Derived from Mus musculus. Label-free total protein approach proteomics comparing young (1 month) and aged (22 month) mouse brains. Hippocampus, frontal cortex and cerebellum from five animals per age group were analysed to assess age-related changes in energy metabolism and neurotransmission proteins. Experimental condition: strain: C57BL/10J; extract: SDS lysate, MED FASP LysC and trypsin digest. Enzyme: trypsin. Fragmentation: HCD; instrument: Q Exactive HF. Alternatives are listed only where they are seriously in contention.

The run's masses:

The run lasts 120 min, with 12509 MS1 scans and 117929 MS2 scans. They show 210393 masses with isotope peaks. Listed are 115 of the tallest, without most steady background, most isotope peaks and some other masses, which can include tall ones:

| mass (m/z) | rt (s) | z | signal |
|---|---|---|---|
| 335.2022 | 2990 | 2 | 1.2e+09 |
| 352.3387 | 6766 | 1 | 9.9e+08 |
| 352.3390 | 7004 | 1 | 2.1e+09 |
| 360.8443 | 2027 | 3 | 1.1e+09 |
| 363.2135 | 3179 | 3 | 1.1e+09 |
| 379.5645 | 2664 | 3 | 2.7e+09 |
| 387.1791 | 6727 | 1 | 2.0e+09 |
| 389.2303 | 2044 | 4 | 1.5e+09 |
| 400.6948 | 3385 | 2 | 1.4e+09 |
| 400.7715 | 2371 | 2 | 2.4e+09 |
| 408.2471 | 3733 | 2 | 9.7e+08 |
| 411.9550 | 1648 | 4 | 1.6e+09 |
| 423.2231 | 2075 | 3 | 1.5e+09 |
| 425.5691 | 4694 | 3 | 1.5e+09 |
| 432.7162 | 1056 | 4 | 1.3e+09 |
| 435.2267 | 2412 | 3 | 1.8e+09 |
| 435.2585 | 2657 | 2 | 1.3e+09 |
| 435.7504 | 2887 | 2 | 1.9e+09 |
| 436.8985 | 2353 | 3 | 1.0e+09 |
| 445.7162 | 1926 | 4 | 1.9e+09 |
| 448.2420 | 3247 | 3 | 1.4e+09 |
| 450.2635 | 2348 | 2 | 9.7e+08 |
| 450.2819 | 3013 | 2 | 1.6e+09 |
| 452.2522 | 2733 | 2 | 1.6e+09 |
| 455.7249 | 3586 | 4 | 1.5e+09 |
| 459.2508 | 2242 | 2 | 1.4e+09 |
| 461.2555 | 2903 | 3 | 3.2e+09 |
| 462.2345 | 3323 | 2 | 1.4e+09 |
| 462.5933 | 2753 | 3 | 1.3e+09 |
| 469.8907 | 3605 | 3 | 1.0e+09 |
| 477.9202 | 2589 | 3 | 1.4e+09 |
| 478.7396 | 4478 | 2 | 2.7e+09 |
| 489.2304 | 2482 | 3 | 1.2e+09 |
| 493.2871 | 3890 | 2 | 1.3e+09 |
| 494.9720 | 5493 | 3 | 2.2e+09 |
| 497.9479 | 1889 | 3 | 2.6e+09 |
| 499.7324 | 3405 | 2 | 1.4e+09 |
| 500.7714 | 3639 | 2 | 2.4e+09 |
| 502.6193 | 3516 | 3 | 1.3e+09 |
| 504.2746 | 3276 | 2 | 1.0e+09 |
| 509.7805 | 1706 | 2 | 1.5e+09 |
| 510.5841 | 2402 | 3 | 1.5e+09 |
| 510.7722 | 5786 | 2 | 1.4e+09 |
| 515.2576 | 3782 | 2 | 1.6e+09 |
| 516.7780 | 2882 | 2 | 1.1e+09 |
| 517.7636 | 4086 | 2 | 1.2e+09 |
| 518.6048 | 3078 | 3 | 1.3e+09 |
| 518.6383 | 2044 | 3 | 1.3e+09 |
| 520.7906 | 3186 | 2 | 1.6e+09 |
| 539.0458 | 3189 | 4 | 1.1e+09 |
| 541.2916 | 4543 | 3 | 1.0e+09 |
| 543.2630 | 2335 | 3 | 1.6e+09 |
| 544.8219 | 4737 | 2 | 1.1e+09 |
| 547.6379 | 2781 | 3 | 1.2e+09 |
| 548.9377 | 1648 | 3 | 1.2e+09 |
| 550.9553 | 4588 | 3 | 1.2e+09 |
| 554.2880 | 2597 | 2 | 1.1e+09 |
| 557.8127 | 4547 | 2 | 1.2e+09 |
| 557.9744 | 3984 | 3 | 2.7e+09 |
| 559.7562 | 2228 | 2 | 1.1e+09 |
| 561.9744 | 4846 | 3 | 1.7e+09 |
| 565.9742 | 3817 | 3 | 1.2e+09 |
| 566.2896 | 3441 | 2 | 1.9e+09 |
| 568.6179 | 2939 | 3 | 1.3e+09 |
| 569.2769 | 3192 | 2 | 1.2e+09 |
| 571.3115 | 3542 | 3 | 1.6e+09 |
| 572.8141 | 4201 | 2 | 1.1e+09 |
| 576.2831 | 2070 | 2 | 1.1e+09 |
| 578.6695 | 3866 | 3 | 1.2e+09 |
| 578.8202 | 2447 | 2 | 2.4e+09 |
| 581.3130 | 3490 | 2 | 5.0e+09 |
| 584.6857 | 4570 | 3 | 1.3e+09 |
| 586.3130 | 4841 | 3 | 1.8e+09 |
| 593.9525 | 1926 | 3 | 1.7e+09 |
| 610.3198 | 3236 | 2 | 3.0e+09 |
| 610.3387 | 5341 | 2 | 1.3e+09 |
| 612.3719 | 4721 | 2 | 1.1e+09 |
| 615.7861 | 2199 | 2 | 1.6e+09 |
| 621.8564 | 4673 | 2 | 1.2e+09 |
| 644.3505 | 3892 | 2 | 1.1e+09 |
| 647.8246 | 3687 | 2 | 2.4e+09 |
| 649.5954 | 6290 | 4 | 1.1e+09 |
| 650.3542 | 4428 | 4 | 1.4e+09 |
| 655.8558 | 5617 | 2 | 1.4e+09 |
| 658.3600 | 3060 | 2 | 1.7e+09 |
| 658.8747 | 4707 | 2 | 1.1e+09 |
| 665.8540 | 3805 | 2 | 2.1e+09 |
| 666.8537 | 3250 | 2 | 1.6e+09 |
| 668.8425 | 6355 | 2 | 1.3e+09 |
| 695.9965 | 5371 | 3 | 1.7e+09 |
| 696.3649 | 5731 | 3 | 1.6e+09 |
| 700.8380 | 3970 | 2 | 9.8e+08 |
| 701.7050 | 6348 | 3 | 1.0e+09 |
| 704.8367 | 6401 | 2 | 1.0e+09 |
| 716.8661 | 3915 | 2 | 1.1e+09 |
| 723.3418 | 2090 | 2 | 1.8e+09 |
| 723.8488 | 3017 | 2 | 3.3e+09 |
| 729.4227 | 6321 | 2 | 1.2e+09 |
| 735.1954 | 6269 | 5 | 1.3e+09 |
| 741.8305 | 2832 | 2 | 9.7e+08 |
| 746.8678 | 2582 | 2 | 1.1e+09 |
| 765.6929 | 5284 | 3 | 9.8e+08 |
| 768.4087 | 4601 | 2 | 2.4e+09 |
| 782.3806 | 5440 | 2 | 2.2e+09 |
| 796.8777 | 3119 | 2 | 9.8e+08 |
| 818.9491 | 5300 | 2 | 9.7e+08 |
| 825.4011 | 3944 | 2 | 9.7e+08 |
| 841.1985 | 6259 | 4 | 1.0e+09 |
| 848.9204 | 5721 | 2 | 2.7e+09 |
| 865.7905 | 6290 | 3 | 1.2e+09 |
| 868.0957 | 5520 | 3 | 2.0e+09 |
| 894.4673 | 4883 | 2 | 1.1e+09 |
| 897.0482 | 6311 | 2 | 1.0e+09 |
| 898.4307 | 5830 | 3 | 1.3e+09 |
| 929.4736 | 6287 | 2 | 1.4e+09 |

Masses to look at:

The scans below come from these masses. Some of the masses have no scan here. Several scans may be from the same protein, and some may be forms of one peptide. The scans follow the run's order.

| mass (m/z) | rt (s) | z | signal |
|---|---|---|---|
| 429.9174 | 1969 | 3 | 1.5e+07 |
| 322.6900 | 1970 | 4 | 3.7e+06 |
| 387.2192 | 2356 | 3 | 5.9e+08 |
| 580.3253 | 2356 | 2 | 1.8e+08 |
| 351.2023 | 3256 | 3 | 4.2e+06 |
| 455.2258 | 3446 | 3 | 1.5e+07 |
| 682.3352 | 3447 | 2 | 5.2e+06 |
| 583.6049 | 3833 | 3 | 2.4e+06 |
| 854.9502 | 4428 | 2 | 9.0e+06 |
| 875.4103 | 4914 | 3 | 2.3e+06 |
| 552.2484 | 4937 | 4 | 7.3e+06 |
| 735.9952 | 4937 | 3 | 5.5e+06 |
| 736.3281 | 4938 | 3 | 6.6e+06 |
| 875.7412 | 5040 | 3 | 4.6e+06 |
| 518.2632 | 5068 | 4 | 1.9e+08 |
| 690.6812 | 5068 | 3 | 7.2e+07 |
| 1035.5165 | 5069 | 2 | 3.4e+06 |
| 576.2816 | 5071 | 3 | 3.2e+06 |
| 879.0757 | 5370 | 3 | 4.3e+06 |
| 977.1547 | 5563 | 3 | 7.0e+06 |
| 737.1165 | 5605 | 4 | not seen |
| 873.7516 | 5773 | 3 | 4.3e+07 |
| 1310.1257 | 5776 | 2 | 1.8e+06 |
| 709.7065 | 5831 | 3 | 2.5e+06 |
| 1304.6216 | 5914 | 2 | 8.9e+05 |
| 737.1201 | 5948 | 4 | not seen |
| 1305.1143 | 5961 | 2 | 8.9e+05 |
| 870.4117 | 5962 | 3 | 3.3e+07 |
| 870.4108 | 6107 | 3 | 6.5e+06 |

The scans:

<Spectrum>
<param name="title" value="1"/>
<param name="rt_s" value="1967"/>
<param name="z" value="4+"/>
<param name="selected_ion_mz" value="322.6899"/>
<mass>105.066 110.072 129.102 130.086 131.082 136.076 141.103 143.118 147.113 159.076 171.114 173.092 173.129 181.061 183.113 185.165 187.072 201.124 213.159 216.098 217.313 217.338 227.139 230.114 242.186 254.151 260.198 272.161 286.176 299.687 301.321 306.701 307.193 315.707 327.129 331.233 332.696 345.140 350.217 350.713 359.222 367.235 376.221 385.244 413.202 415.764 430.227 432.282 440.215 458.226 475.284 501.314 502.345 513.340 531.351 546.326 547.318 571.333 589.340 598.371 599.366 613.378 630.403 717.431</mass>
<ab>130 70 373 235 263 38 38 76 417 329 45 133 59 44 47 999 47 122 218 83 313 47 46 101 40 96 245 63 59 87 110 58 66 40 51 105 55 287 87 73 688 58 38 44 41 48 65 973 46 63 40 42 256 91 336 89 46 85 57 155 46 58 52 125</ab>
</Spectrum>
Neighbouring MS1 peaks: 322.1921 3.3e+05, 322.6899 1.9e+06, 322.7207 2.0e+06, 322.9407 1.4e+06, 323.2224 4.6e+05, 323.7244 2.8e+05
Sequence: SAADLISQARKK
Assignment confidence: 99%
Lower-ranked matches: -
Annotated peaks: y1-H2O 129.102, y1-NH3 130.086, a2 131.082, y1 147.113, b2 159.076, b3 230.114, y5-NH3(2+) 307.193, y5(2+) 315.707, b4-H2O 327.129, b4 345.140, y6-H2O(2+) 350.217, y6-NH3(2+) 350.713, y6(2+) 359.222, y7(2+) 415.764, a5 430.227, b5-H2O 440.215, b5 458.226, y4 502.345, y5-NH3 613.378, y5 630.403, y6 717.431

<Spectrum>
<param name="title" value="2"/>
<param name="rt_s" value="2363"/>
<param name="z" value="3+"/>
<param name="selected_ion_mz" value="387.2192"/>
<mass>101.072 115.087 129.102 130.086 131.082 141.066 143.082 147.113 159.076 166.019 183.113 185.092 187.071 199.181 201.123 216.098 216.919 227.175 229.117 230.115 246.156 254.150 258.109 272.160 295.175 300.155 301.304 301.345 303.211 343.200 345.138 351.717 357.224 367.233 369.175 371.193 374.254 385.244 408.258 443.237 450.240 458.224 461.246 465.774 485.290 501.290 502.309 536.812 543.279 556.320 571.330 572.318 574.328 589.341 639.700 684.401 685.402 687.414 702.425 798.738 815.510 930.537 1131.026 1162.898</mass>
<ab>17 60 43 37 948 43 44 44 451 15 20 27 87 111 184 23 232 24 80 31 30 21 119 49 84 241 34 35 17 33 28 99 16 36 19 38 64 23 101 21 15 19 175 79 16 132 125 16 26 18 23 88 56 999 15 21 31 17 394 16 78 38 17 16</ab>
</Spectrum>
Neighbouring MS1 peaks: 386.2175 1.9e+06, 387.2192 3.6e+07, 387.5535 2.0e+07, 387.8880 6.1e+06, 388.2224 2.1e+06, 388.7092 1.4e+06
Compared with scan 1, this peptide measures about 128.09 Da lighter. Shared peaks include that scan's b2, b3, b4, b5 and y1. Moved by the same mass, divided by the ion's charge: scan 1's y4 to 374.254 (y3 here), y5 to 502.309 (y4 here), y6 to 589.341 (y5 here), y6(2+) to 295.175 (y5(2+) here), y7(2+) to 351.717 (y6(2+) here).
Sequence: SAADLISQARK
Assignment confidence: 99%
Lower-ranked matches: -
Annotated peaks: imm(Q) 101.072, internal-AA-CO 115.087, y1-H2O 129.102, y1-NH3 130.086, a2 131.082, b2-H2O 141.066, internal-AA 143.082, y1 147.113, b2 159.076, internal-IS-H2O 183.113, internal-AD 187.071, internal-LI-CO 199.181, internal-IS 201.123, internal-SQ 216.098, internal-LI 227.175, internal-DL 229.117, b3 230.115, internal-AAD 258.109, y5(2+) 295.175, internal-ADL 300.155, y2 303.211, y6-NH3(2+) 343.200, b4 345.138, y6(2+) 351.717, y3-NH3 357.224, internal-AADL 371.193, y3 374.254, y7(2+) 408.258, internal-SQAR 443.237, b5 458.224, y8(2+) 465.774, y9(2+) 501.290, y4 502.309, y10(2+) 536.812, y5-H2O 571.330, y5-NH3 572.318, y5 589.341, y6-NH3 685.402, y6 702.425, y7 815.510, y8 930.537

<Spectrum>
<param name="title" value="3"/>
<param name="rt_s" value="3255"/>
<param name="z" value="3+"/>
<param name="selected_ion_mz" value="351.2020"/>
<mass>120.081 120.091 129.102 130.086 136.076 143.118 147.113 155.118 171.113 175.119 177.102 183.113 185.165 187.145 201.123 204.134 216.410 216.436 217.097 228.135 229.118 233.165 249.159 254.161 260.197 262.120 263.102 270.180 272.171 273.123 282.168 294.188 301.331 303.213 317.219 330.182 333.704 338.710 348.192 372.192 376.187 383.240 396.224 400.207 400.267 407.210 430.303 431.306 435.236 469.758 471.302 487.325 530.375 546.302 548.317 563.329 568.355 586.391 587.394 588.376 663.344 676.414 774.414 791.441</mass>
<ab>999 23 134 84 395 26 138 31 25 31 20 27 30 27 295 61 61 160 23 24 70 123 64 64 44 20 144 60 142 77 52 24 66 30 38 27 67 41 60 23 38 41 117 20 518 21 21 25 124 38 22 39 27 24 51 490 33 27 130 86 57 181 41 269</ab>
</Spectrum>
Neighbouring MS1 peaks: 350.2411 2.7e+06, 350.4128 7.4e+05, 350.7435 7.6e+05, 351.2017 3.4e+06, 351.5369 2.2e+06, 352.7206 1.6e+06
Sequence: IFN(+0.98)LYPRK
Assignment confidence: 99%
Lower-ranked matches: -
Annotated peaks: imm(F) 120.081, y1-H2O 129.102, y1-NH3 130.086, imm(Y) 136.076, y1 147.113, internal-N(+0.98)L-CO 201.123, internal-N(+0.98)L 229.118, a2 233.165, internal-PR 254.161, internal-FN(+0.98) 263.102, y4(2+) 282.168, y2 303.213, y5(2+) 338.710, a3 348.192, b3 376.187, y3-NH3 383.240, y6(2+) 396.224, y3 400.267, y7(2+) 469.758, y4-NH3 546.302, y4 563.329, y5 676.414, y6-NH3 774.414, y6 791.441

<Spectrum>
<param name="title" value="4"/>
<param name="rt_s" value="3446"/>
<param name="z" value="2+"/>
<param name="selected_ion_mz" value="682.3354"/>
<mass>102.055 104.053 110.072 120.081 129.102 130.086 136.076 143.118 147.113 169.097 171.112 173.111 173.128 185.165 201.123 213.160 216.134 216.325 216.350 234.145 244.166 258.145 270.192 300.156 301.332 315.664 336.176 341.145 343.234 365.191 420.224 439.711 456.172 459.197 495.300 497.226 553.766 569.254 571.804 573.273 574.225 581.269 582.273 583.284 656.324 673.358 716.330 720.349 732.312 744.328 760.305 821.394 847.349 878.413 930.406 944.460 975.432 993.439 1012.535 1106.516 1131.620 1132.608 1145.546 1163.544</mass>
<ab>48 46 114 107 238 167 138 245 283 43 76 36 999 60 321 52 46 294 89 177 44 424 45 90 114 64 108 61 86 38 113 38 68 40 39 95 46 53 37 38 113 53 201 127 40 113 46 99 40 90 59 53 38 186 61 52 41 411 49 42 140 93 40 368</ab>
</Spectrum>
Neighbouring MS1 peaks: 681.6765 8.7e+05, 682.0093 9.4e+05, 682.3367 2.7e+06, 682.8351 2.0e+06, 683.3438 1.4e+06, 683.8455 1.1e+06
Sequence: SLGIDGTHYWSK
Assignment confidence: 99%
Lower-ranked matches: -
Annotated peaks: imm(H) 110.072, y1-H2O 129.102, y1-NH3 130.086, imm(Y) 136.076, internal-LG-CO 143.118, y1 147.113, internal-LG 171.112, a2 173.128, b2 201.123, y2-H2O 216.134, y2 234.145, b3 258.145, y3 420.224, y7(2+) 439.711, internal-GTHY 459.197, y8(2+) 497.226, y9(2+) 553.766, y10-H2O(2+) 573.273, y10(2+) 582.273, y4 583.284, y5 720.349, y6 821.394, y7 878.413, y8-H2O 975.432, y8 993.439, y9 1106.516, y10-H2O 1145.546, y10 1163.544

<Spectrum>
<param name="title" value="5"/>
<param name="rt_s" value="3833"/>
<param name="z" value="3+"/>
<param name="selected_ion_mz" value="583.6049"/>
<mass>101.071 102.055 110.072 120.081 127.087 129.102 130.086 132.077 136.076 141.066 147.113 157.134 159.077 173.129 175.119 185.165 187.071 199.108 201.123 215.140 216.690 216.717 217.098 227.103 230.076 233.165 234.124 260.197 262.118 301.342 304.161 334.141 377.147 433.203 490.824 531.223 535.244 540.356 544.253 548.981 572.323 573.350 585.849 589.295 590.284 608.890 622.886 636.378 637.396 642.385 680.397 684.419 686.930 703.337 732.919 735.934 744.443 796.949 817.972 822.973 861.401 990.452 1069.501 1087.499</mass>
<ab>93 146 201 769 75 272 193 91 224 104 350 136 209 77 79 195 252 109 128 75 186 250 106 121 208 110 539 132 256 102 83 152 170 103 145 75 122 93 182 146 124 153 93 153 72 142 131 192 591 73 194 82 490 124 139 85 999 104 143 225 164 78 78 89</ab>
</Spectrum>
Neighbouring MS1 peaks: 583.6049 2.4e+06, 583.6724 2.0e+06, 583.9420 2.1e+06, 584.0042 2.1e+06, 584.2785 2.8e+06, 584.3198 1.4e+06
Sequence: DNFTAIPEGTNGVEER
Assignment confidence: 99%
Lower-ranked matches: -
Annotated peaks: imm(E) 102.055, imm(F) 120.081, y1 175.119, b2 230.076, y2 304.161, b3 377.147, y3 433.203, b5-H2O 531.223, y10-H2O(2+) 535.244, y10(2+) 544.253, y5 589.295, y6 703.337, y8 861.401, y9 990.452, y10-H2O 1069.501, y10 1087.499

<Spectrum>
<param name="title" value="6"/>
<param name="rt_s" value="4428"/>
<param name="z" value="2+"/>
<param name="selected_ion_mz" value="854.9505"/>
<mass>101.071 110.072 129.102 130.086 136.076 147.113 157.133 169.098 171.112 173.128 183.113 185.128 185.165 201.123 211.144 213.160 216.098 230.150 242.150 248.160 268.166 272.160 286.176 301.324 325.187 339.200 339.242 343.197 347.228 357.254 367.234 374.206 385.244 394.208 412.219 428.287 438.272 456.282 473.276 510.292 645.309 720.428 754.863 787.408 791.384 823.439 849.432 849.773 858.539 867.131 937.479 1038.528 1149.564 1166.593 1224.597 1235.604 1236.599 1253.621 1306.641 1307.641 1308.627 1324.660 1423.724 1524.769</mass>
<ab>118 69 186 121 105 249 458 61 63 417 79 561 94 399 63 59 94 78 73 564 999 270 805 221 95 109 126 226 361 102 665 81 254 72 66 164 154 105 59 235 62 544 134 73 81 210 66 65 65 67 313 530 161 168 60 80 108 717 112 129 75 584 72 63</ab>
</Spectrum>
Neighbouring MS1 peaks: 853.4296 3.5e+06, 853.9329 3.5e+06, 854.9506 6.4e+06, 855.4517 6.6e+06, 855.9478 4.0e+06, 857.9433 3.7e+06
Sequence: AITVASQTNCPLYVTK
Assignment confidence: 99%
Lower-ranked matches: -
Annotated peaks: imm(Q) 101.071, y1-H2O 129.102, y1-NH3 130.086, imm(Y) 136.076, y1 147.113, a2 157.133, internal-VA 171.112, internal-TV-CO 173.128, internal-TV-H2O 183.113, b2 185.128, internal-TV 201.123, internal-PL 211.144, internal-SQ 216.098, y2-H2O 230.150, y2 248.160, b3-H2O 268.166, internal-TVA 272.160, b3 286.176, y3 347.228, b4-H2O 367.234, internal-PLY 374.206, b4 385.244, a5 428.287, b5-H2O 438.272, b5 456.282, internal-PLYV 473.276, y4 510.292, y6 720.428, y7 823.439, y8 937.479, y9 1038.528, y10-NH3 1149.564, y10 1166.593, y11-H2O 1235.604, y11-NH3 1236.599, y11 1253.621, y12-H2O 1306.641, y12-NH3 1307.641, y12 1324.660, y13 1423.724, y14 1524.769

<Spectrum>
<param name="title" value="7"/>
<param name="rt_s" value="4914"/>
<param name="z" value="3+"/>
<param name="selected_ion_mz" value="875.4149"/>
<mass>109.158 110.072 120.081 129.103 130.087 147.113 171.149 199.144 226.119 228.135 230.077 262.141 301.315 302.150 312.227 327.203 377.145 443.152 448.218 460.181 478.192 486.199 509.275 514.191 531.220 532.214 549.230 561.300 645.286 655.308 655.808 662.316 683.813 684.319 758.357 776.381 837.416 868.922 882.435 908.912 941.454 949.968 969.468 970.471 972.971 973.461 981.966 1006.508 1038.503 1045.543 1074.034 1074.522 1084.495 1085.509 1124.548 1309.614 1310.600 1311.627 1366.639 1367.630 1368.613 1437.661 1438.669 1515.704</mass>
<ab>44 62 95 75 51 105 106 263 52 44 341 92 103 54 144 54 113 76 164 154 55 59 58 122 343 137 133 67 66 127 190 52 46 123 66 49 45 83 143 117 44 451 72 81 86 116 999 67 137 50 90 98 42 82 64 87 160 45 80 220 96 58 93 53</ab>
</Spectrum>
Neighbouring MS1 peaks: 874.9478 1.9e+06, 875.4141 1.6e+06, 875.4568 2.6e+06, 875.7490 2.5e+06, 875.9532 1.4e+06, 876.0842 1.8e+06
Relative to scan 5, this peptide measures about 875.43 Da heavier. Shared peaks include scan 5's b2 and b3. Shifted by that mass, divided by the ion's charge: scan 5's y10(2+) to 981.966 (y17(2+) here).
Sequence: DNFTAIPEGTNGVEERM(+15.99)SVIWDK
Assignment confidence: 90%
Lower-ranked matches: -
Annotated peaks: imm(F) 120.081, y1-H2O 129.103, y1-NH3 130.087, y1 147.113, b2 230.077, y2 262.141, b3 377.145, y3 448.218, b4-H2O 460.181, b4 478.192, b5-H2O 531.220, b5 549.230, y4 561.300, b6-NH3 645.286, b6 662.316, y15(2+) 868.922, y17-CH4SO(2+) 949.968, y17-H2O(2+) 972.971, y17-NH3(2+) 973.461, y17(2+) 981.966, y18-CH4SO(2+) 1006.508, y18(2+) 1038.503, y19(2+) 1074.034, y20(2+) 1124.548

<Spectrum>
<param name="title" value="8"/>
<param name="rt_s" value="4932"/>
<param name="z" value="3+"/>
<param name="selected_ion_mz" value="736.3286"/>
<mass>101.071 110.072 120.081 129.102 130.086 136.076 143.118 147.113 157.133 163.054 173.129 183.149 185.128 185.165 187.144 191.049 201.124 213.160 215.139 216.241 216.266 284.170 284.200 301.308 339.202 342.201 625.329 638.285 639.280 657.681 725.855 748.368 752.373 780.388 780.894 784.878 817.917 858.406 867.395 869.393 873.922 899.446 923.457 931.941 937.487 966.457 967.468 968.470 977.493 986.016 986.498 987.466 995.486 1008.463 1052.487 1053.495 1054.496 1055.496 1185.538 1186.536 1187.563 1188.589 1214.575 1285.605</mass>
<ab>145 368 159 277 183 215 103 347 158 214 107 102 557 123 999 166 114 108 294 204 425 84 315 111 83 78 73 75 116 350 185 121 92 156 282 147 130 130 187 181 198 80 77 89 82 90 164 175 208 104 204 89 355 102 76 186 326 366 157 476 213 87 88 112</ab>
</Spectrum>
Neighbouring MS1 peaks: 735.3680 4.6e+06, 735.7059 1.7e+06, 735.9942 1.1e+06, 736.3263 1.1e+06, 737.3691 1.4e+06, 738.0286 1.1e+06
Sequence: SCCDYALHVDITHWNDSVK selected as M+1
Assignment confidence: 90%
Lower-ranked matches: -
Annotated peaks: imm(H) 110.072, y1-H2O 129.102, y1-NH3 130.086, imm(Y) 136.076, y1 147.113, a2 163.054, b2 191.049, y12(2+) 725.855, y6 748.368, y14(2+) 817.917, y15(2+) 899.446, y17(2+) 1008.463, y10 1214.575

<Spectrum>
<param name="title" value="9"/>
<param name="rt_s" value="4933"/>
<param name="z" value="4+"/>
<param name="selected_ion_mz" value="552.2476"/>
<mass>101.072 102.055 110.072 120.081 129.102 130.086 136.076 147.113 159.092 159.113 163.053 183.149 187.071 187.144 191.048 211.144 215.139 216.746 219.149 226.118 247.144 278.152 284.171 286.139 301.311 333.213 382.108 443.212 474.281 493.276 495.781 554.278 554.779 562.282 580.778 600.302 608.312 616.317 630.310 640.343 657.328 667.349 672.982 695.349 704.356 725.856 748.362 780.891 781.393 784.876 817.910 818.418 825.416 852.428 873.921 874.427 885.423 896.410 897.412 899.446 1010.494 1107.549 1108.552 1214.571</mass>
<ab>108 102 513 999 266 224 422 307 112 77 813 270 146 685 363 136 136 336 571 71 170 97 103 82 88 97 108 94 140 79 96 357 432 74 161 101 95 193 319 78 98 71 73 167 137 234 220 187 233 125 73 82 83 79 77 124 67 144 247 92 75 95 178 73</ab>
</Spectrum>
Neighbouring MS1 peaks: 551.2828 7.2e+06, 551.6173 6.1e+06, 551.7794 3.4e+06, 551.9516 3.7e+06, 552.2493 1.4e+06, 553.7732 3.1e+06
Sequence: SCCDYALHVDITHWNDSVK
Assignment confidence: 99%
Lower-ranked matches: -
Annotated peaks: imm(H) 110.072, y1-H2O 129.102, y1-NH3 130.086, imm(Y) 136.076, y1 147.113, imm(W) 159.092, a2 163.053, b2 191.048, y3 333.213, internal-CDY 382.108, y7(2+) 443.212, y5 562.282, y11(2+) 657.328, y12(2+) 725.856, y6 748.362, y14(2+) 817.910, y14(2+) 13C 818.418, y7 885.423, y15(2+) 899.446, y10 1214.571

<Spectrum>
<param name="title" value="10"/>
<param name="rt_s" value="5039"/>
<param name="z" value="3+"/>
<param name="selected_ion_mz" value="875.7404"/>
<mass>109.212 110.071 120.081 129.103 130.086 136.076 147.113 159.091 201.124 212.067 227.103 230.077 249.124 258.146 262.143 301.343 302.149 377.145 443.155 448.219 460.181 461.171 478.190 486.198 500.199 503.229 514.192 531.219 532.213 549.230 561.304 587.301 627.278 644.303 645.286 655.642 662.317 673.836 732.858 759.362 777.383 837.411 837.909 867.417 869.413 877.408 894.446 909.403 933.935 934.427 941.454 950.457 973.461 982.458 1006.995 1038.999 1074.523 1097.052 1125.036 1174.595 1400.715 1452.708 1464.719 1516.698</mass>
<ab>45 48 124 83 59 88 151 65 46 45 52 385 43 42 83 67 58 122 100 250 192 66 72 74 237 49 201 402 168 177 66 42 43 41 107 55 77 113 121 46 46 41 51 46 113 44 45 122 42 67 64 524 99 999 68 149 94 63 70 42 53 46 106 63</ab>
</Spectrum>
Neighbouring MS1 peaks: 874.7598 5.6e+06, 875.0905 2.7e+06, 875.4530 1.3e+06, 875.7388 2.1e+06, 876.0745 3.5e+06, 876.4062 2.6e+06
Relative to scan 7, this peptide measures about 0.98 Da heavier. Recurring here: that scan's b3, b4, b5, b6, y1, y2, y3 and y4. Shifted by that mass, divided by the ion's charge: scan 7's y15(2+) to 869.413, y17(2+) to 982.458, y18(2+) to 1038.999, y19(2+) to 1074.523, y20(2+) to 1125.036.
Sequence: DNFTAIPEGTN(+0.98)GVEERM(+15.99)SVIWDK
Assignment confidence: 95%
Lower-ranked matches: -
Annotated peaks: imm(F) 120.081, y1-H2O 129.103, y1-NH3 130.086, y1 147.113, imm(W) 159.091, b2-H2O 212.067, internal-PE 227.103, b2 230.077, internal-FT 249.124, y2 262.143, b3 377.145, y3 448.219, b4-H2O 460.181, b4-NH3 461.171, b4 478.190, internal-PEGTN(+0.98) 500.199, b5-H2O 531.219, b5-NH3 532.213, b5 549.230, y4 561.304, b6-H2O 644.303, b6-NH3 645.286, b6 662.317, y12(2+) 732.858, b7 759.362, y15-CH4SO(2+) 837.411, y15-CH4SO(2+) 13C 837.909, y15(2+) 869.413, y7-NH3 877.408, y7 894.446, y16(2+) 933.935, y17-CH4SO(2+) 950.457, y17-H2O(2+) 973.461, y17(2+) 982.458, y18-CH4SO(2+) 1006.995, y18(2+) 1038.999, y19(2+) 1074.523, y20(2+) 1125.036, y12-CH4SO 1400.715, y12 1464.719

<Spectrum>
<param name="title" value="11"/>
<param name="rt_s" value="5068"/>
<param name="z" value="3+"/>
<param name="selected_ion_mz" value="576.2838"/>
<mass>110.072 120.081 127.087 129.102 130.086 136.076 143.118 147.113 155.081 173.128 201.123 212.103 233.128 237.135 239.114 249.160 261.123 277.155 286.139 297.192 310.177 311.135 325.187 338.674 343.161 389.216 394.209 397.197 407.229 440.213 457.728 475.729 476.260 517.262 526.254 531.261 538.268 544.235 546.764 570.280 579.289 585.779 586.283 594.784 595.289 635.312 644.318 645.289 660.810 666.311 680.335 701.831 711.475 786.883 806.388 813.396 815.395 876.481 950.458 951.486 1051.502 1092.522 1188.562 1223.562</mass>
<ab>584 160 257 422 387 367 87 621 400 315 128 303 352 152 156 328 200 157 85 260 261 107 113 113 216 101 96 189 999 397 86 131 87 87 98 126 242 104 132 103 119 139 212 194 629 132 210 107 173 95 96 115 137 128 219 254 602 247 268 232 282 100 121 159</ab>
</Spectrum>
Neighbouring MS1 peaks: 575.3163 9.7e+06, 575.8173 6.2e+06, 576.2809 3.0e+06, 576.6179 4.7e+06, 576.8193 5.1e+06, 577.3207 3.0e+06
Sequence: PGGIDVHTHFQMPYK
Assignment confidence: 99%
Lower-ranked matches: -
Annotated peaks: imm(H) 110.072, imm(F) 120.081, a2 127.087, y1-H2O 129.102, y1-NH3 130.086, imm(Y) 136.076, y1 147.113, b2 155.081, b3 212.103, internal-VH 237.135, internal-HT 239.114, y4-NH3(2+) 261.123, internal-GID 286.139, a4 297.192, y2 310.177, b4 325.187, b7(2+) 338.674, internal-GGID 343.161, y3-H2O 389.216, y3 407.229, b5 440.213, b9(2+) 457.728, y7(2+) 475.729, y8(2+) 526.254, b10(2+) 531.261, y4 538.268, internal-HFQM 544.235, precursor-H2O(3+) 570.280, y9-H2O(2+) 585.779, b11-H2O(2+) 586.283, y9(2+) 594.784, b11(2+) 595.289, y10-H2O(2+) 635.312, y10(2+) 644.318, b12(2+) 660.810, y11(2+) 701.831, y13(2+) 786.883, y14-H2O(2+) 806.388, y6 813.396, y14(2+) 815.395, y7 950.458, y8 1051.502, y9 1188.562

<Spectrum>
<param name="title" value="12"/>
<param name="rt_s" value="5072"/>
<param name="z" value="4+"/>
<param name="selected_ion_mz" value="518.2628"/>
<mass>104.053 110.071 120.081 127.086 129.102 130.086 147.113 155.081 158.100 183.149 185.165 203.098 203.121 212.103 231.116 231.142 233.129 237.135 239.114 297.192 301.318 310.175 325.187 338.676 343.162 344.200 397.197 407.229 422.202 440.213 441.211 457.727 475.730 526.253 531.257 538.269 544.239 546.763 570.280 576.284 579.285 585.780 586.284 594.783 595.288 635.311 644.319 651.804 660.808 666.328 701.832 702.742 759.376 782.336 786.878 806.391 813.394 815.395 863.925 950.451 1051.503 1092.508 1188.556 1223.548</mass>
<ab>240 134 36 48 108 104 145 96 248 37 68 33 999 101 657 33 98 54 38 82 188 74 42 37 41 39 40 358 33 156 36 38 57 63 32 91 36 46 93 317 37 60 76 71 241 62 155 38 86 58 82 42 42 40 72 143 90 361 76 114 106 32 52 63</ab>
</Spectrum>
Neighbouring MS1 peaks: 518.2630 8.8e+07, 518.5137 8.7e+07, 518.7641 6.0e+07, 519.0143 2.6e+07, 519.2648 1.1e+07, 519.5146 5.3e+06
Compared with scan 11, the neutral mass is about 343.19 Da heavier. Recurring here: that scan's y8, y8(2+), y9, y9(2+), y10(2+), y11(2+), y13(2+) and y14(2+).
Sequence: MVIPGGIDVHTHFQMPYK
Assignment confidence: 99%
Lower-ranked matches: -
Annotated peaks: imm(M) 104.053, imm(H) 110.071, imm(F) 120.081, internal-PG-CO 127.086, y1-H2O 129.102, y1-NH3 130.086, y1 147.113, internal-PG 155.081, a2 203.121, internal-PGG 212.103, b2 231.116, internal-VH 237.135, internal-HT 239.114, y2 310.175, internal-IPGG 325.187, internal-GGID 343.162, b3 344.200, y3 407.229, internal-PGGID 440.213, y7(2+) 475.730, y8(2+) 526.253, y4 538.269, y15(3+) 576.284, y9-H2O(2+) 585.780, y9-H2O(2+) 13C 586.284, y9(2+) 594.783, y10-H2O(2+) 635.311, y10(2+) 644.319, y5 666.328, y11(2+) 701.832, y13(2+) 786.878, y14-H2O(2+) 806.391, y6 813.394, y14(2+) 815.395, y15(2+) 863.925, y7 950.451, y8 1051.503, y9 1188.556

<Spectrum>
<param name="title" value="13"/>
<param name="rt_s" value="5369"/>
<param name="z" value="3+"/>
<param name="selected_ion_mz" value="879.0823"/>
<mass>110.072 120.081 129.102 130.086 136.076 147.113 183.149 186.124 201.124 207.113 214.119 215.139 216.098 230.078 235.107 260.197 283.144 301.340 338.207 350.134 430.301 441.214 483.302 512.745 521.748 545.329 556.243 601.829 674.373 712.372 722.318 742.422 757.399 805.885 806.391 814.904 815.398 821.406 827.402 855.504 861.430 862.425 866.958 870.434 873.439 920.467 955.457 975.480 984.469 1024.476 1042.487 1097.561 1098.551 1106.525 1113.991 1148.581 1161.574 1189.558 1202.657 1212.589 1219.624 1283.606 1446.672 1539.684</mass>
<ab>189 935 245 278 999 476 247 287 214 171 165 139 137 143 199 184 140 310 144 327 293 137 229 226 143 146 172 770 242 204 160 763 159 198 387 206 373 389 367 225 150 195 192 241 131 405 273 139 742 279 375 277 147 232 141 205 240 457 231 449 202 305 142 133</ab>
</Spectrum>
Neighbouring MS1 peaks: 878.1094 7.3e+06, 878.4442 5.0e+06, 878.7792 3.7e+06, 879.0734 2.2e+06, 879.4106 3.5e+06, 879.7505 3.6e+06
Sequence: GGRIVNDDQSFYADIYM(+15.99)EDGLIK
Assignment confidence: 99%
Lower-ranked matches: -
Annotated peaks: imm(F) 120.081, y1-H2O 129.102, y1-NH3 130.086, imm(Y) 136.076, y1 147.113, internal-VN-CO 186.124, internal-SF-CO 207.113, internal-VN 214.119, internal-QS 216.098, internal-ND 230.078, internal-SF 235.107, y2 260.197, internal-YAD 350.134, y4 430.301, b5 483.302, b10-H2O(2+) 512.745, b10(2+) 521.748, y5 545.329, y6 674.373, b7 712.372, y7 821.406, b8 827.402, y8-CH4SO 920.467, b9 955.457, y8 984.469, b10-H2O 1024.476, b10 1042.487, y9 1097.561, y10-CH4SO 1148.581, b11 1189.558, y10 1212.589, y11-CH4SO 1219.624, y11 1283.606, y12 1446.672

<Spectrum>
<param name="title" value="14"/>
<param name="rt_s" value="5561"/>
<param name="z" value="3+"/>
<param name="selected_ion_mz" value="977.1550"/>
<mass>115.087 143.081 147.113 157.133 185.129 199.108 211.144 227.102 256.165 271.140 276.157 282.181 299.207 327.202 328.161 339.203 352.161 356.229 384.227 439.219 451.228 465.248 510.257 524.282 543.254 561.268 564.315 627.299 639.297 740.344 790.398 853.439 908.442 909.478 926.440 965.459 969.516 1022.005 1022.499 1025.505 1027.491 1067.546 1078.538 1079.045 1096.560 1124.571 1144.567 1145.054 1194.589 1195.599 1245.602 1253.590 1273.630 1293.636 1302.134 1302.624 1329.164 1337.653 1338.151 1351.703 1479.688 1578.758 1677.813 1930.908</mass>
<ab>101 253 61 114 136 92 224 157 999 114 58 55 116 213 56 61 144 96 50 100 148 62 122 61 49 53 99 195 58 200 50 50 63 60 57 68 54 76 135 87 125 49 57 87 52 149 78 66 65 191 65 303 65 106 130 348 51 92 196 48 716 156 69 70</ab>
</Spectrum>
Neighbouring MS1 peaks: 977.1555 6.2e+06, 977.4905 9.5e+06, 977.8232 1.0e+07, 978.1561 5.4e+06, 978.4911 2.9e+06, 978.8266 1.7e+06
Sequence: AALAGGTTMIIDHVVPEPESSLTEAYEK
Assignment confidence: 99%
Lower-ranked matches: -
Annotated peaks: a2 115.087, b2 143.081, y1 147.113, internal-AL-CO 157.133, internal-AL 185.129, internal-PE-CO 199.108, internal-PE 227.102, b3 256.165, y2 276.157, a4 299.207, b4 327.202, internal-DHV 352.161, a5 356.229, b5 384.227, y3 439.219, internal-DHVV 451.228, internal-IDHV 465.248, y4 510.257, b7-H2O 524.282, y11(2+) 627.299, y5 639.297, y6 740.344, y7 853.439, y17(2+) 965.459, y18(2+) 1022.005, y18(2+) 13C 1022.499, y9 1027.491, y19(2+) 1078.538, y19(2+) 13C 1079.045, y21(2+) 1194.589, y11 1253.590, y23(2+) 1273.630, y24(2+) 1302.134, y24(2+) 13C 1302.624, y25(2+) 1337.653, y25(2+) 13C 1338.151, b14 1351.703, y13 1479.688, y14 1578.758, y15 1677.813

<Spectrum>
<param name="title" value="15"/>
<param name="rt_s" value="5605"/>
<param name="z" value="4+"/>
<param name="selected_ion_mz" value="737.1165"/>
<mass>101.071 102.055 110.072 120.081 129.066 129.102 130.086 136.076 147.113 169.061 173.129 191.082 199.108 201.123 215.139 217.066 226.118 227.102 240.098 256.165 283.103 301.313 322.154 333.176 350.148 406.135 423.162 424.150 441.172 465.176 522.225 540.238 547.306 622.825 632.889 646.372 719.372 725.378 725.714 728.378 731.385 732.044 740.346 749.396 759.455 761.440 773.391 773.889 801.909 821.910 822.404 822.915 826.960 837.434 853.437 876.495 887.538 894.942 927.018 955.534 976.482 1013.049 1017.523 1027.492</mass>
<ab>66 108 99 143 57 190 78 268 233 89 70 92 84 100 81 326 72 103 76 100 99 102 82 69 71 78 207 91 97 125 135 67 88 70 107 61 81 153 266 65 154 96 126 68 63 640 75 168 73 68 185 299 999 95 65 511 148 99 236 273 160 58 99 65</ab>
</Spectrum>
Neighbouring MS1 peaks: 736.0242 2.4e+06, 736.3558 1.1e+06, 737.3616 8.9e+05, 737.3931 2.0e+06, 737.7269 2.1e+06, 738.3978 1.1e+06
Compared with scan 14, this peptide measures about 15.99 Da heavier. The peaks in common include that scan's b3, y1, y6, y7 and y9.
Sequence: AALAGGTTM(+15.99)IIDHVVPEPESSLTEAYEK
Assignment confidence: 60%
Lower-ranked matches: -
Annotated peaks: imm(E) 102.055, imm(H) 110.072, y1-H2O 129.102, y1-NH3 130.086, imm(Y) 136.076, y1 147.113, b3 256.165, y19(3+) 719.372, y6 740.346, y7 853.437, y9 1027.492

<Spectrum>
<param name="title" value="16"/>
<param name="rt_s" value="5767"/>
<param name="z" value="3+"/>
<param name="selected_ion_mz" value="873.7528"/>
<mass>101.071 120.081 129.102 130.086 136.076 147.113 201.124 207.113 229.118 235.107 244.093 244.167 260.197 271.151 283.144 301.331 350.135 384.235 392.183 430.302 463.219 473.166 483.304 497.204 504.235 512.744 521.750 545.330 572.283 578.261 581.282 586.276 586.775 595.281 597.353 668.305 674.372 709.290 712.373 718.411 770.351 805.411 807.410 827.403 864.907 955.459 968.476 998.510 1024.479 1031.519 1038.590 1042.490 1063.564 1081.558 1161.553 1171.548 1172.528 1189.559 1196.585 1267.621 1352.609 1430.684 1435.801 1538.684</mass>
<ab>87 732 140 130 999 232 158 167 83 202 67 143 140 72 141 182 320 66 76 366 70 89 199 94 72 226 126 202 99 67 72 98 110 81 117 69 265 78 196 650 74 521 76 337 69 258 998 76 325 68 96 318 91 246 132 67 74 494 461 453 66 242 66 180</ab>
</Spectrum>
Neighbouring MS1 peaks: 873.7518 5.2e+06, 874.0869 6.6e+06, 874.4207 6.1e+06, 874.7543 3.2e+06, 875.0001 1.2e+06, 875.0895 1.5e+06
Compared with scan 13, the neutral mass is about 15.99 Da lighter. The peaks in common include scan 13's b10, b10(2+), b11, y1, y2, y4, y5 and y6. Shifted by that mass: scan 13's y7 to 805.411, y8 to 968.476, y9 to 1081.558, y10 to 1196.585, y11 to 1267.621.
Sequence: GGRIVNDDQSFYADIYMEDGLIK
Assignment confidence: 99%
Lower-ranked matches: -
Annotated peaks: imm(Q) 101.071, imm(F) 120.081, y1-H2O 129.102, y1-NH3 130.086, imm(Y) 136.076, y1 147.113, internal-DI-CO 201.124, internal-SF-CO 207.113, internal-DI 229.118, internal-SF 235.107, internal-DQ 244.093, y2 260.197, b3 271.151, internal-YAD 350.135, b4 384.235, internal-DIY 392.183, y4 430.302, internal-YADI 463.219, b5 483.304, internal-FYAD 497.204, b10-H2O(2+) 512.744, b10(2+) 521.750, y5 545.330, b11-H2O(2+) 586.276, b11-NH3(2+) 586.775, b11(2+) 595.281, b12-NH3(2+) 668.305, y6 674.372, b7 712.373, y7 805.411, b8 827.403, b9 955.459, y8 968.476, b10-H2O 1024.479, b10 1042.490, y9 1081.558, b11-H2O 1171.548, b11-NH3 1172.528, b11 1189.559, y10 1196.585, y11 1267.621, y12 1430.684, b14 1538.684

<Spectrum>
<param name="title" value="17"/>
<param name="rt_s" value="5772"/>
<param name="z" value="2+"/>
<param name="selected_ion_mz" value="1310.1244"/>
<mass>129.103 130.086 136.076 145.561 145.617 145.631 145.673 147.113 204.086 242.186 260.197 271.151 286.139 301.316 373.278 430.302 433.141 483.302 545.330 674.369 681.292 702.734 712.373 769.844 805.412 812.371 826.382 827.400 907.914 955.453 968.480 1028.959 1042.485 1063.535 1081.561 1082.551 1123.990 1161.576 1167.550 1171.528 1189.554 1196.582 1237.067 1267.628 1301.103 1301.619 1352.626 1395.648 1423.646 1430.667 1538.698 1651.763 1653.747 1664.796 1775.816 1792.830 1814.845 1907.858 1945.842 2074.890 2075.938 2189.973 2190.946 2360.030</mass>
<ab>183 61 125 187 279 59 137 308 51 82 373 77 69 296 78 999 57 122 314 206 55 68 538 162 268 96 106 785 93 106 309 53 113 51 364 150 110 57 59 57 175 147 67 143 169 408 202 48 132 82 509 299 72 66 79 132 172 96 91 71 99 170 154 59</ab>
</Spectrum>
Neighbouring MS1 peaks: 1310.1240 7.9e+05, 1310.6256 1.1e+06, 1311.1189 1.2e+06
The same neutral mass as scan 16, in a different charge state and at about the same time. Recurring here: scan 16's y5, y6, y7, y8, y9, y10, y11 and y12.
Sequence: GGRIVNDDQSFYADIYMEDGLIK
Assignment confidence: 99%
Lower-ranked matches: -
Annotated peaks: y1-H2O 129.103, y1-NH3 130.086, imm(Y) 136.076, y1 147.113, y2-H2O 242.186, y2 260.197, b3 271.151, internal-DGL 286.139, y3 373.278, y4 430.302, b5 483.302, y5 545.330, y6 674.369, b7 712.373, b14(2+) 769.844, y7 805.412, b15(2+) 826.382, b8 827.400, b16(2+) 907.914, b9 955.453, y8 968.480, b18-H2O(2+) 1028.959, b10 1042.485, y9-H2O 1063.535, y9 1081.561, b20(2+) 1123.990, b11-H2O 1171.528, b11 1189.554, y10 1196.582, b22(2+) 1237.067, y11 1267.628, precursor-H2O(2+) 1301.103, precursor-NH3(2+) 1301.619, b12 1352.626, b13 1423.646, y12 1430.667, b14 1538.698, b15 1651.763, y14 1664.796, y15-NH3 1775.816, y15 1792.830, b16 1814.845, y16 1907.858, b17 1945.842, b18 2074.890, b19 2189.973, b21 2360.030

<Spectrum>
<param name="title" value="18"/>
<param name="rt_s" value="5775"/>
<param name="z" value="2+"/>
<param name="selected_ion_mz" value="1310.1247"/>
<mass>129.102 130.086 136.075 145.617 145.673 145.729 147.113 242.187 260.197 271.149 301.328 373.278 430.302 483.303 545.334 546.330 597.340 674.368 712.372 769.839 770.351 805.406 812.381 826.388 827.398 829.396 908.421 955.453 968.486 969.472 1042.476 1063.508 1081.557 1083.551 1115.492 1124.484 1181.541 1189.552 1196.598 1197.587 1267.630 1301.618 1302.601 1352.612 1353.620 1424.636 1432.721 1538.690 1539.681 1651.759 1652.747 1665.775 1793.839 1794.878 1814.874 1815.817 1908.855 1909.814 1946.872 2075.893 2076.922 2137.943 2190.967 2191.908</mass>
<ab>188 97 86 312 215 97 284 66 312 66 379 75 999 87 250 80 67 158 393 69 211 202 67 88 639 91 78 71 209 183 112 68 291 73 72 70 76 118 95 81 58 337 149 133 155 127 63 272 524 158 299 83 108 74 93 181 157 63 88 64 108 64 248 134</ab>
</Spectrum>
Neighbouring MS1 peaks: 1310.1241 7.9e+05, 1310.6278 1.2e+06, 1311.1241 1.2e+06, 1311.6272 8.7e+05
The same precursor as scan 17 and at about the same time. Recurring here: scan 17's y4, y5, y6, y7, y8, y9, y10 and y11.
Sequence: GGRIVNDDQSFYADIYMEDGLIK
Assignment confidence: 99%
Lower-ranked matches: -
Annotated peaks: y1-H2O 129.102, y1-NH3 130.086, imm(Y) 136.075, y1 147.113, y2-H2O 242.187, y2 260.197, b3 271.149, y3 373.278, y4 430.302, b5 483.303, y5 545.334, b6 597.340, y6 674.368, b7 712.372, b14(2+) 769.839, y7 805.406, b15(2+) 826.388, b8 827.398, b9 955.453, y8 968.486, b10 1042.476, y9 1081.557, b20-NH3(2+) 1115.492, b11 1189.552, y10 1196.598, y11 1267.630, precursor-NH3(2+) 1301.618, b12 1352.612, b12 13C 1353.620, b14 1538.690, b15 1651.759

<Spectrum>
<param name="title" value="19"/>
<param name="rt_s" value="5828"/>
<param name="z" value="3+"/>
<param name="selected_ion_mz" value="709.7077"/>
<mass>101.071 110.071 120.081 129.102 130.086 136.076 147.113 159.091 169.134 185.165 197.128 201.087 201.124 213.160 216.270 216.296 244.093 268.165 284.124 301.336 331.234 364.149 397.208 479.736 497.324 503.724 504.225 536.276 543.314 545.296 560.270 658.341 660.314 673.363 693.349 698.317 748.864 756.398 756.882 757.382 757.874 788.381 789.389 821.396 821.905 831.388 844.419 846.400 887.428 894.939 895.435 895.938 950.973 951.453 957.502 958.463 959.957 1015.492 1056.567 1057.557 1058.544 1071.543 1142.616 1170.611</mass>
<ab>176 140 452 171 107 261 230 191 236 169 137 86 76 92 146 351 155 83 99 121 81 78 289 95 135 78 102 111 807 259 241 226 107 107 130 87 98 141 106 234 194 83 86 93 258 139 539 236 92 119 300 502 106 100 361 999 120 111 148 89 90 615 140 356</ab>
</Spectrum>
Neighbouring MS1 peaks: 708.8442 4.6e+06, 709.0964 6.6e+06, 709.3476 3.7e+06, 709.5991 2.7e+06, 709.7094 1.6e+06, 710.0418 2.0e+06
Sequence: GRIAVGSDSDLVIWDPDALK
Assignment confidence: 99%
Lower-ranked matches: -
Annotated peaks: y1-H2O 129.102, y1-NH3 130.086, y1 147.113, imm(W) 159.091, internal-PDA 284.124, y3 331.234, internal-PDAL 397.208, b10(2+) 479.736, b5 497.324, b11(2+) 536.276, y5 543.314, y6 658.341, b8 756.398, y7 844.419, y8 957.502, b10 958.463, y9 1056.567, b11 1071.543, a12 1142.616, b12 1170.611

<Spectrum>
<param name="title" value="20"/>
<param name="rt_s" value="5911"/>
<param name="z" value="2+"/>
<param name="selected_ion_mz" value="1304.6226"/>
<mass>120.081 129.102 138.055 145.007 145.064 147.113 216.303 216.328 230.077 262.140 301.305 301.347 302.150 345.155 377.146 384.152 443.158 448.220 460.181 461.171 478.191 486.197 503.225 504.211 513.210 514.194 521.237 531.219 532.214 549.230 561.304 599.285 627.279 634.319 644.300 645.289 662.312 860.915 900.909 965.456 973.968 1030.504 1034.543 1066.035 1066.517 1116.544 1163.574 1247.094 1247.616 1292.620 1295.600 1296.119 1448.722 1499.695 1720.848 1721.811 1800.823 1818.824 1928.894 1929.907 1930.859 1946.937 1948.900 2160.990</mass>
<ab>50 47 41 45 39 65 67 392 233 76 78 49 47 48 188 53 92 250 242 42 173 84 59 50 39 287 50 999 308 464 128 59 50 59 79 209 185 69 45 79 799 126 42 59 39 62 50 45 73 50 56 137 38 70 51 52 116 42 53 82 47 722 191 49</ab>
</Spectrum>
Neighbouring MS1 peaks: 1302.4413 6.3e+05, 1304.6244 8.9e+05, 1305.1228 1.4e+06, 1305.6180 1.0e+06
Compared with scan 7, this peptide measures about 15.99 Da lighter. The peaks in common include scan 7's b3, b4, b5, b6, y1, y2, y3 and y4. Moved by the same mass, divided by the ion's charge: scan 7's y15(2+) to 860.915, y17(2+) to 973.968, y18(2+) to 1030.504, y19(2+) to 1066.035, y20(2+) to 1116.544.
Sequence: DNFTAIPEGTNGVEERMSVIWDK
Assignment confidence: 99%
Lower-ranked matches: -
Annotated peaks: imm(F) 120.081, y1-H2O 129.102, y1 147.113, b2 230.077, y2 262.140, b3 377.146, y3 448.220, b4-H2O 460.181, b4-NH3 461.171, b4 478.191, a5 521.237, b5-H2O 531.219, b5 549.230, y4 561.304, a6 634.319, b6-H2O 644.300, b6-NH3 645.289, b6 662.312, y15(2+) 860.915, y17-NH3(2+) 965.456, y17(2+) 973.968, y18(2+) 1030.504, y8 1034.543, y19(2+) 1066.035, y20(2+) 1116.544, y9 1163.574, y22(2+) 1247.094, y10 1292.620, precursor-H2O(2+) 1295.600, precursor-NH3(2+) 1296.119, y12 1448.722, y15 1720.848, y17-H2O 1928.894, y17-NH3 1929.907, b18-H2O 1930.859, y17 1946.937, b18 1948.900, b20 2160.990

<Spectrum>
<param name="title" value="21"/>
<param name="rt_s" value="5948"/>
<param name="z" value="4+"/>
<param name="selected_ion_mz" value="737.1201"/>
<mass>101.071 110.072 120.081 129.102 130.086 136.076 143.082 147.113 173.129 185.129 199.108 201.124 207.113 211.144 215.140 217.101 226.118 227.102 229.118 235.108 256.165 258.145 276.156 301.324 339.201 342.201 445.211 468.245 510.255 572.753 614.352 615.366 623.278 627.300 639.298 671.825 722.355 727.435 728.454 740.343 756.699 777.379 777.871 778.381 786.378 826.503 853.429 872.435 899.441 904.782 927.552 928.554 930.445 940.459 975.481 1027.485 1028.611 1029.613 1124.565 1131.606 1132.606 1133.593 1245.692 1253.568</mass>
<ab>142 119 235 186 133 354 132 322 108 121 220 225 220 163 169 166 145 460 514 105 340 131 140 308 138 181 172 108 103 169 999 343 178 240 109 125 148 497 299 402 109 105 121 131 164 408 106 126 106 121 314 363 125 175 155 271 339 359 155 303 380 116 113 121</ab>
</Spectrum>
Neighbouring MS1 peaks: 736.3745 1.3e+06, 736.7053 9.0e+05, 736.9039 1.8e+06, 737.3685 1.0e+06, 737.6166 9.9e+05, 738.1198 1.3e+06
Relative to scan 14, the neutral mass is about 16.01 Da heavier. Shared peaks include that scan's y2, y4, y5, y6, y7, y9, y11 and y11(2+).
Sequence: AALAGGTTM(+15.99)IIDHVVPEPESSLTEAYEK
Assignment confidence: 90%
Lower-ranked matches: -
Annotated peaks: imm(H) 110.072, y1-H2O 129.102, y1-NH3 130.086, imm(Y) 136.076, b2 143.082, y1 147.113, b3 256.165, y2-H2O 258.145, y2 276.156, y4 510.255, y11(2+) 627.300, y5 639.298, y6 740.343, y7 853.429, y16-NH3(2+) 899.441, y8 940.459, y9 1027.485, y11 1253.568
Probably co-isolated: LDLCTTVLPQIEK (2+, m/z 736.91): b2 229.118, b3 342.201, b4 445.211, y5 614.352, y6 727.435, y7 826.503, y8 927.552, y10 1131.606

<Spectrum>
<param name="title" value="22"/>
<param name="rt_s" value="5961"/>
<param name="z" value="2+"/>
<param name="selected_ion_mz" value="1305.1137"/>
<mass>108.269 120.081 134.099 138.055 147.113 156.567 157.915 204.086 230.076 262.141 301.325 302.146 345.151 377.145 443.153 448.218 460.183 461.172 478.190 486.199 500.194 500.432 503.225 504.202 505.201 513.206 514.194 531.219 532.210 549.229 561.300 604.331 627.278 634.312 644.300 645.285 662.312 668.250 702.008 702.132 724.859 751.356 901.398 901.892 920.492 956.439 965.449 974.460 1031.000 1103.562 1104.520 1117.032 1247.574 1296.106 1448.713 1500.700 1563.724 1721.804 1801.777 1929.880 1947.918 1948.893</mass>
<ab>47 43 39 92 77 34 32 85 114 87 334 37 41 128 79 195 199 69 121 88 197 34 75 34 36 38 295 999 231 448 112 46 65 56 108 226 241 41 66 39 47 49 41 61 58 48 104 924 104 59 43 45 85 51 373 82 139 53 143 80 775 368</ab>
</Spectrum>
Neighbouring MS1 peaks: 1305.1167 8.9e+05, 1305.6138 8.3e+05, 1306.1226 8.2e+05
Relative to scan 20, the neutral mass is about 0.98 Da heavier. Recurring here: scan 20's b4, b5, b6, y1, y2, y3, y4 and y12. Shifted by that mass, divided by the ion's charge: scan 20's y15 to 1721.804, y17 to 1947.918, y17(2+) to 974.460, y18(2+) to 1031.000, y20(2+) to 1117.032.
Sequence: DNFTAIPEGTN(+0.98)GVEERMSVIWDK
Assignment confidence: 99%
Lower-ranked matches: -
Annotated peaks: imm(F) 120.081, y1 147.113, b2 230.076, y2 262.141, b3 377.145, y3 448.218, b4-H2O 460.183, b4-NH3 461.172, b4 478.190, internal-PEGTN(+0.98) 500.194, b5-H2O 531.219, b5-NH3 532.210, b5 549.229, y4 561.300, b6-H2O 644.300, b6-NH3 645.285, b6 662.312, y12(2+) 724.859, y17-H2O(2+) 965.449, y17(2+) 974.460, y18(2+) 1031.000, y20(2+) 1117.032, precursor-H2O(2+) 1296.106, y12 1448.713, y13 1563.724, y15 1721.804, y17-H2O 1929.880, y17 1947.918

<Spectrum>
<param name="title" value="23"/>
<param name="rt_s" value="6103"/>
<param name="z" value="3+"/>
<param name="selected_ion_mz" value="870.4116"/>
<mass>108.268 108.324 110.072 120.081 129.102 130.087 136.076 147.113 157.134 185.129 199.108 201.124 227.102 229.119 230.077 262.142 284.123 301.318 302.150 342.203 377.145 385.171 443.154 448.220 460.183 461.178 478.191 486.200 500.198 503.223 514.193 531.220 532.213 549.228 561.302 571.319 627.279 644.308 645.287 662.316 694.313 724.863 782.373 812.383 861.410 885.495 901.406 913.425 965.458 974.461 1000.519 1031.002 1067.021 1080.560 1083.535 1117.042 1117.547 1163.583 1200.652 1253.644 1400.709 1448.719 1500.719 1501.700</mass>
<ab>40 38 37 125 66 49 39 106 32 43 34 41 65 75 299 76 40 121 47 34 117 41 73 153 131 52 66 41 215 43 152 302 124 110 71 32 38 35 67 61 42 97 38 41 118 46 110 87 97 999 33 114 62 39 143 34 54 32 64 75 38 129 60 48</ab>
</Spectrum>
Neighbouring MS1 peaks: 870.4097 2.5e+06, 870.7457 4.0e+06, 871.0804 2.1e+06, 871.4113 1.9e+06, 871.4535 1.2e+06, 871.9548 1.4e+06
The same neutral mass as scan 22, in a different charge state, but 2 min later. Shared peaks include that scan's y2, y3, y4, y12, y12(2+), y17(2+), y18(2+) and y20(2+).
Sequence: DNFTAIPEGTN(+0.98)GVEERMSVIWDK
Assignment confidence: 99%
Lower-ranked matches: -
Annotated peaks: imm(F) 120.081, y1-H2O 129.102, y1-NH3 130.087, y1 147.113, internal-AI-CO 157.134, internal-AI 185.129, internal-PE-CO 199.108, internal-VE-CO 201.124, internal-PE 227.102, internal-VE 229.119, b2 230.077, y2 262.142, internal-PEG 284.123, b3 377.145, internal-PEGT 385.171, y3 448.220, b4-H2O 460.183, b4 478.191, internal-PEGTN(+0.98) 500.198, b5-H2O 531.220, b5 549.228, y4 561.302, b6-H2O 644.308, b6-NH3 645.287, b6 662.316, y12(2+) 724.863, y13(2+) 782.373, y15(2+) 861.410, y17-H2O(2+) 965.458, y17(2+) 974.461, y18(2+) 1031.002, y20(2+) 1117.042, y20(2+) 13C 1117.547, y9 1163.583, y12 1448.719

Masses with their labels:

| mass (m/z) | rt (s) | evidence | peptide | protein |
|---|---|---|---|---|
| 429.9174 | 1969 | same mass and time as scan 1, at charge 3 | SAADLISQARKK | Dpysl3 |
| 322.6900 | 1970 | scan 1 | SAADLISQARKK | Dpysl3 |
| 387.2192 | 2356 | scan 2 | SAADLISQARK | Dpysl3 |
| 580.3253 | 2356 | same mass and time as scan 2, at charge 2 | SAADLISQARK | Dpysl3 |
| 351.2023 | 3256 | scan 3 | IFN(+0.98)LYPRK | Dpysl3 (or a close relative) |
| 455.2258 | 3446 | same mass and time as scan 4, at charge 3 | SLGIDGTHYWSK | Dpysl3 |
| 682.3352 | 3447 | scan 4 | SLGIDGTHYWSK | Dpysl3 |
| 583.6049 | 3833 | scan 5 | DNFTAIPEGTNGVEER | Dpysl3 |
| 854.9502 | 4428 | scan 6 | AITVASQTNCPLYVTK | Dpysl3 |
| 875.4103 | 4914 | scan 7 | DNFTAIPEGTNGVEERM(+15.99)SVIWDK | Dpysl3 |
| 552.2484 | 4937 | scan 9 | SCCDYALHVDITHWNDSVK | Dpysl3 |
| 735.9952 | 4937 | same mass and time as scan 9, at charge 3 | SCCDYALHVDITHWNDSVK | Dpysl3 |
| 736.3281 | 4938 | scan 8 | SCCDYALHVDITHWNDSVK selected as M+1 | Dpysl3 |
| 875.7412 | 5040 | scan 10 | DNFTAIPEGTN(+0.98)GVEERM(+15.99)SVIWDK | Dpysl3 |
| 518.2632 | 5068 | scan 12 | MVIPGGIDVHTHFQMPYK | Dpysl3 |
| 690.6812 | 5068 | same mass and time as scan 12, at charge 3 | MVIPGGIDVHTHFQMPYK | Dpysl3 |
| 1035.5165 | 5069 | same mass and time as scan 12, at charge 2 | MVIPGGIDVHTHFQMPYK | Dpysl3 |
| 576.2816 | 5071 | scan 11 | PGGIDVHTHFQMPYK | Dpysl3 |
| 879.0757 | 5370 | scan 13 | GGRIVNDDQSFYADIYM(+15.99)EDGLIK | Dpysl3 |
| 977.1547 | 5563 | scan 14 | AALAGGTTMIIDHVVPEPESSLTEAYEK | Dpysl3 |
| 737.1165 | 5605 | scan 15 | AALAGGTTM(+15.99)IIDHVVPEPESSLTEAYEK (uncertain) | Dpysl3, if the peptide is right |
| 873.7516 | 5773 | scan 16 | GGRIVNDDQSFYADIYMEDGLIK | Dpysl3 |
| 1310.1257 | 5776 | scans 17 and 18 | GGRIVNDDQSFYADIYMEDGLIK | Dpysl3 |
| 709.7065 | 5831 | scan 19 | GRIAVGSDSDLVIWDPDALK | Dpysl3 |
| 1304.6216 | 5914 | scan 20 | DNFTAIPEGTNGVEERMSVIWDK | Dpysl3 |
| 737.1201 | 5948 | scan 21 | AALAGGTTM(+15.99)IIDHVVPEPESSLTEAYEK | Dpysl3 |
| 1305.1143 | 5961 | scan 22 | DNFTAIPEGTN(+0.98)GVEERMSVIWDK | Dpysl3 |
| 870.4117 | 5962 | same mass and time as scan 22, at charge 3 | DNFTAIPEGTN(+0.98)GVEERMSVIWDK | Dpysl3 |
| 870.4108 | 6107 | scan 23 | DNFTAIPEGTN(+0.98)GVEERMSVIWDK | Dpysl3 |

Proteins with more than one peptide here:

- Scans 1, 2, 3, 4, 5, 6, 7, 8, 9, 10, 11, 12, 13, 14, 16, 17, 18, 19, 20, 21, 22 and 23: 13 peptides of Dihydropyrimidinase-related protein 3 (Dpysl3, Q62188). These scans cover residues 21-43, 64-81, 95-122, 131-149, 239-254, 259-270, 282-293, 346-368 and 391-418 of its 570 residues. 1 of the peptides could also come from a close relative. Scan 15 may belong here too.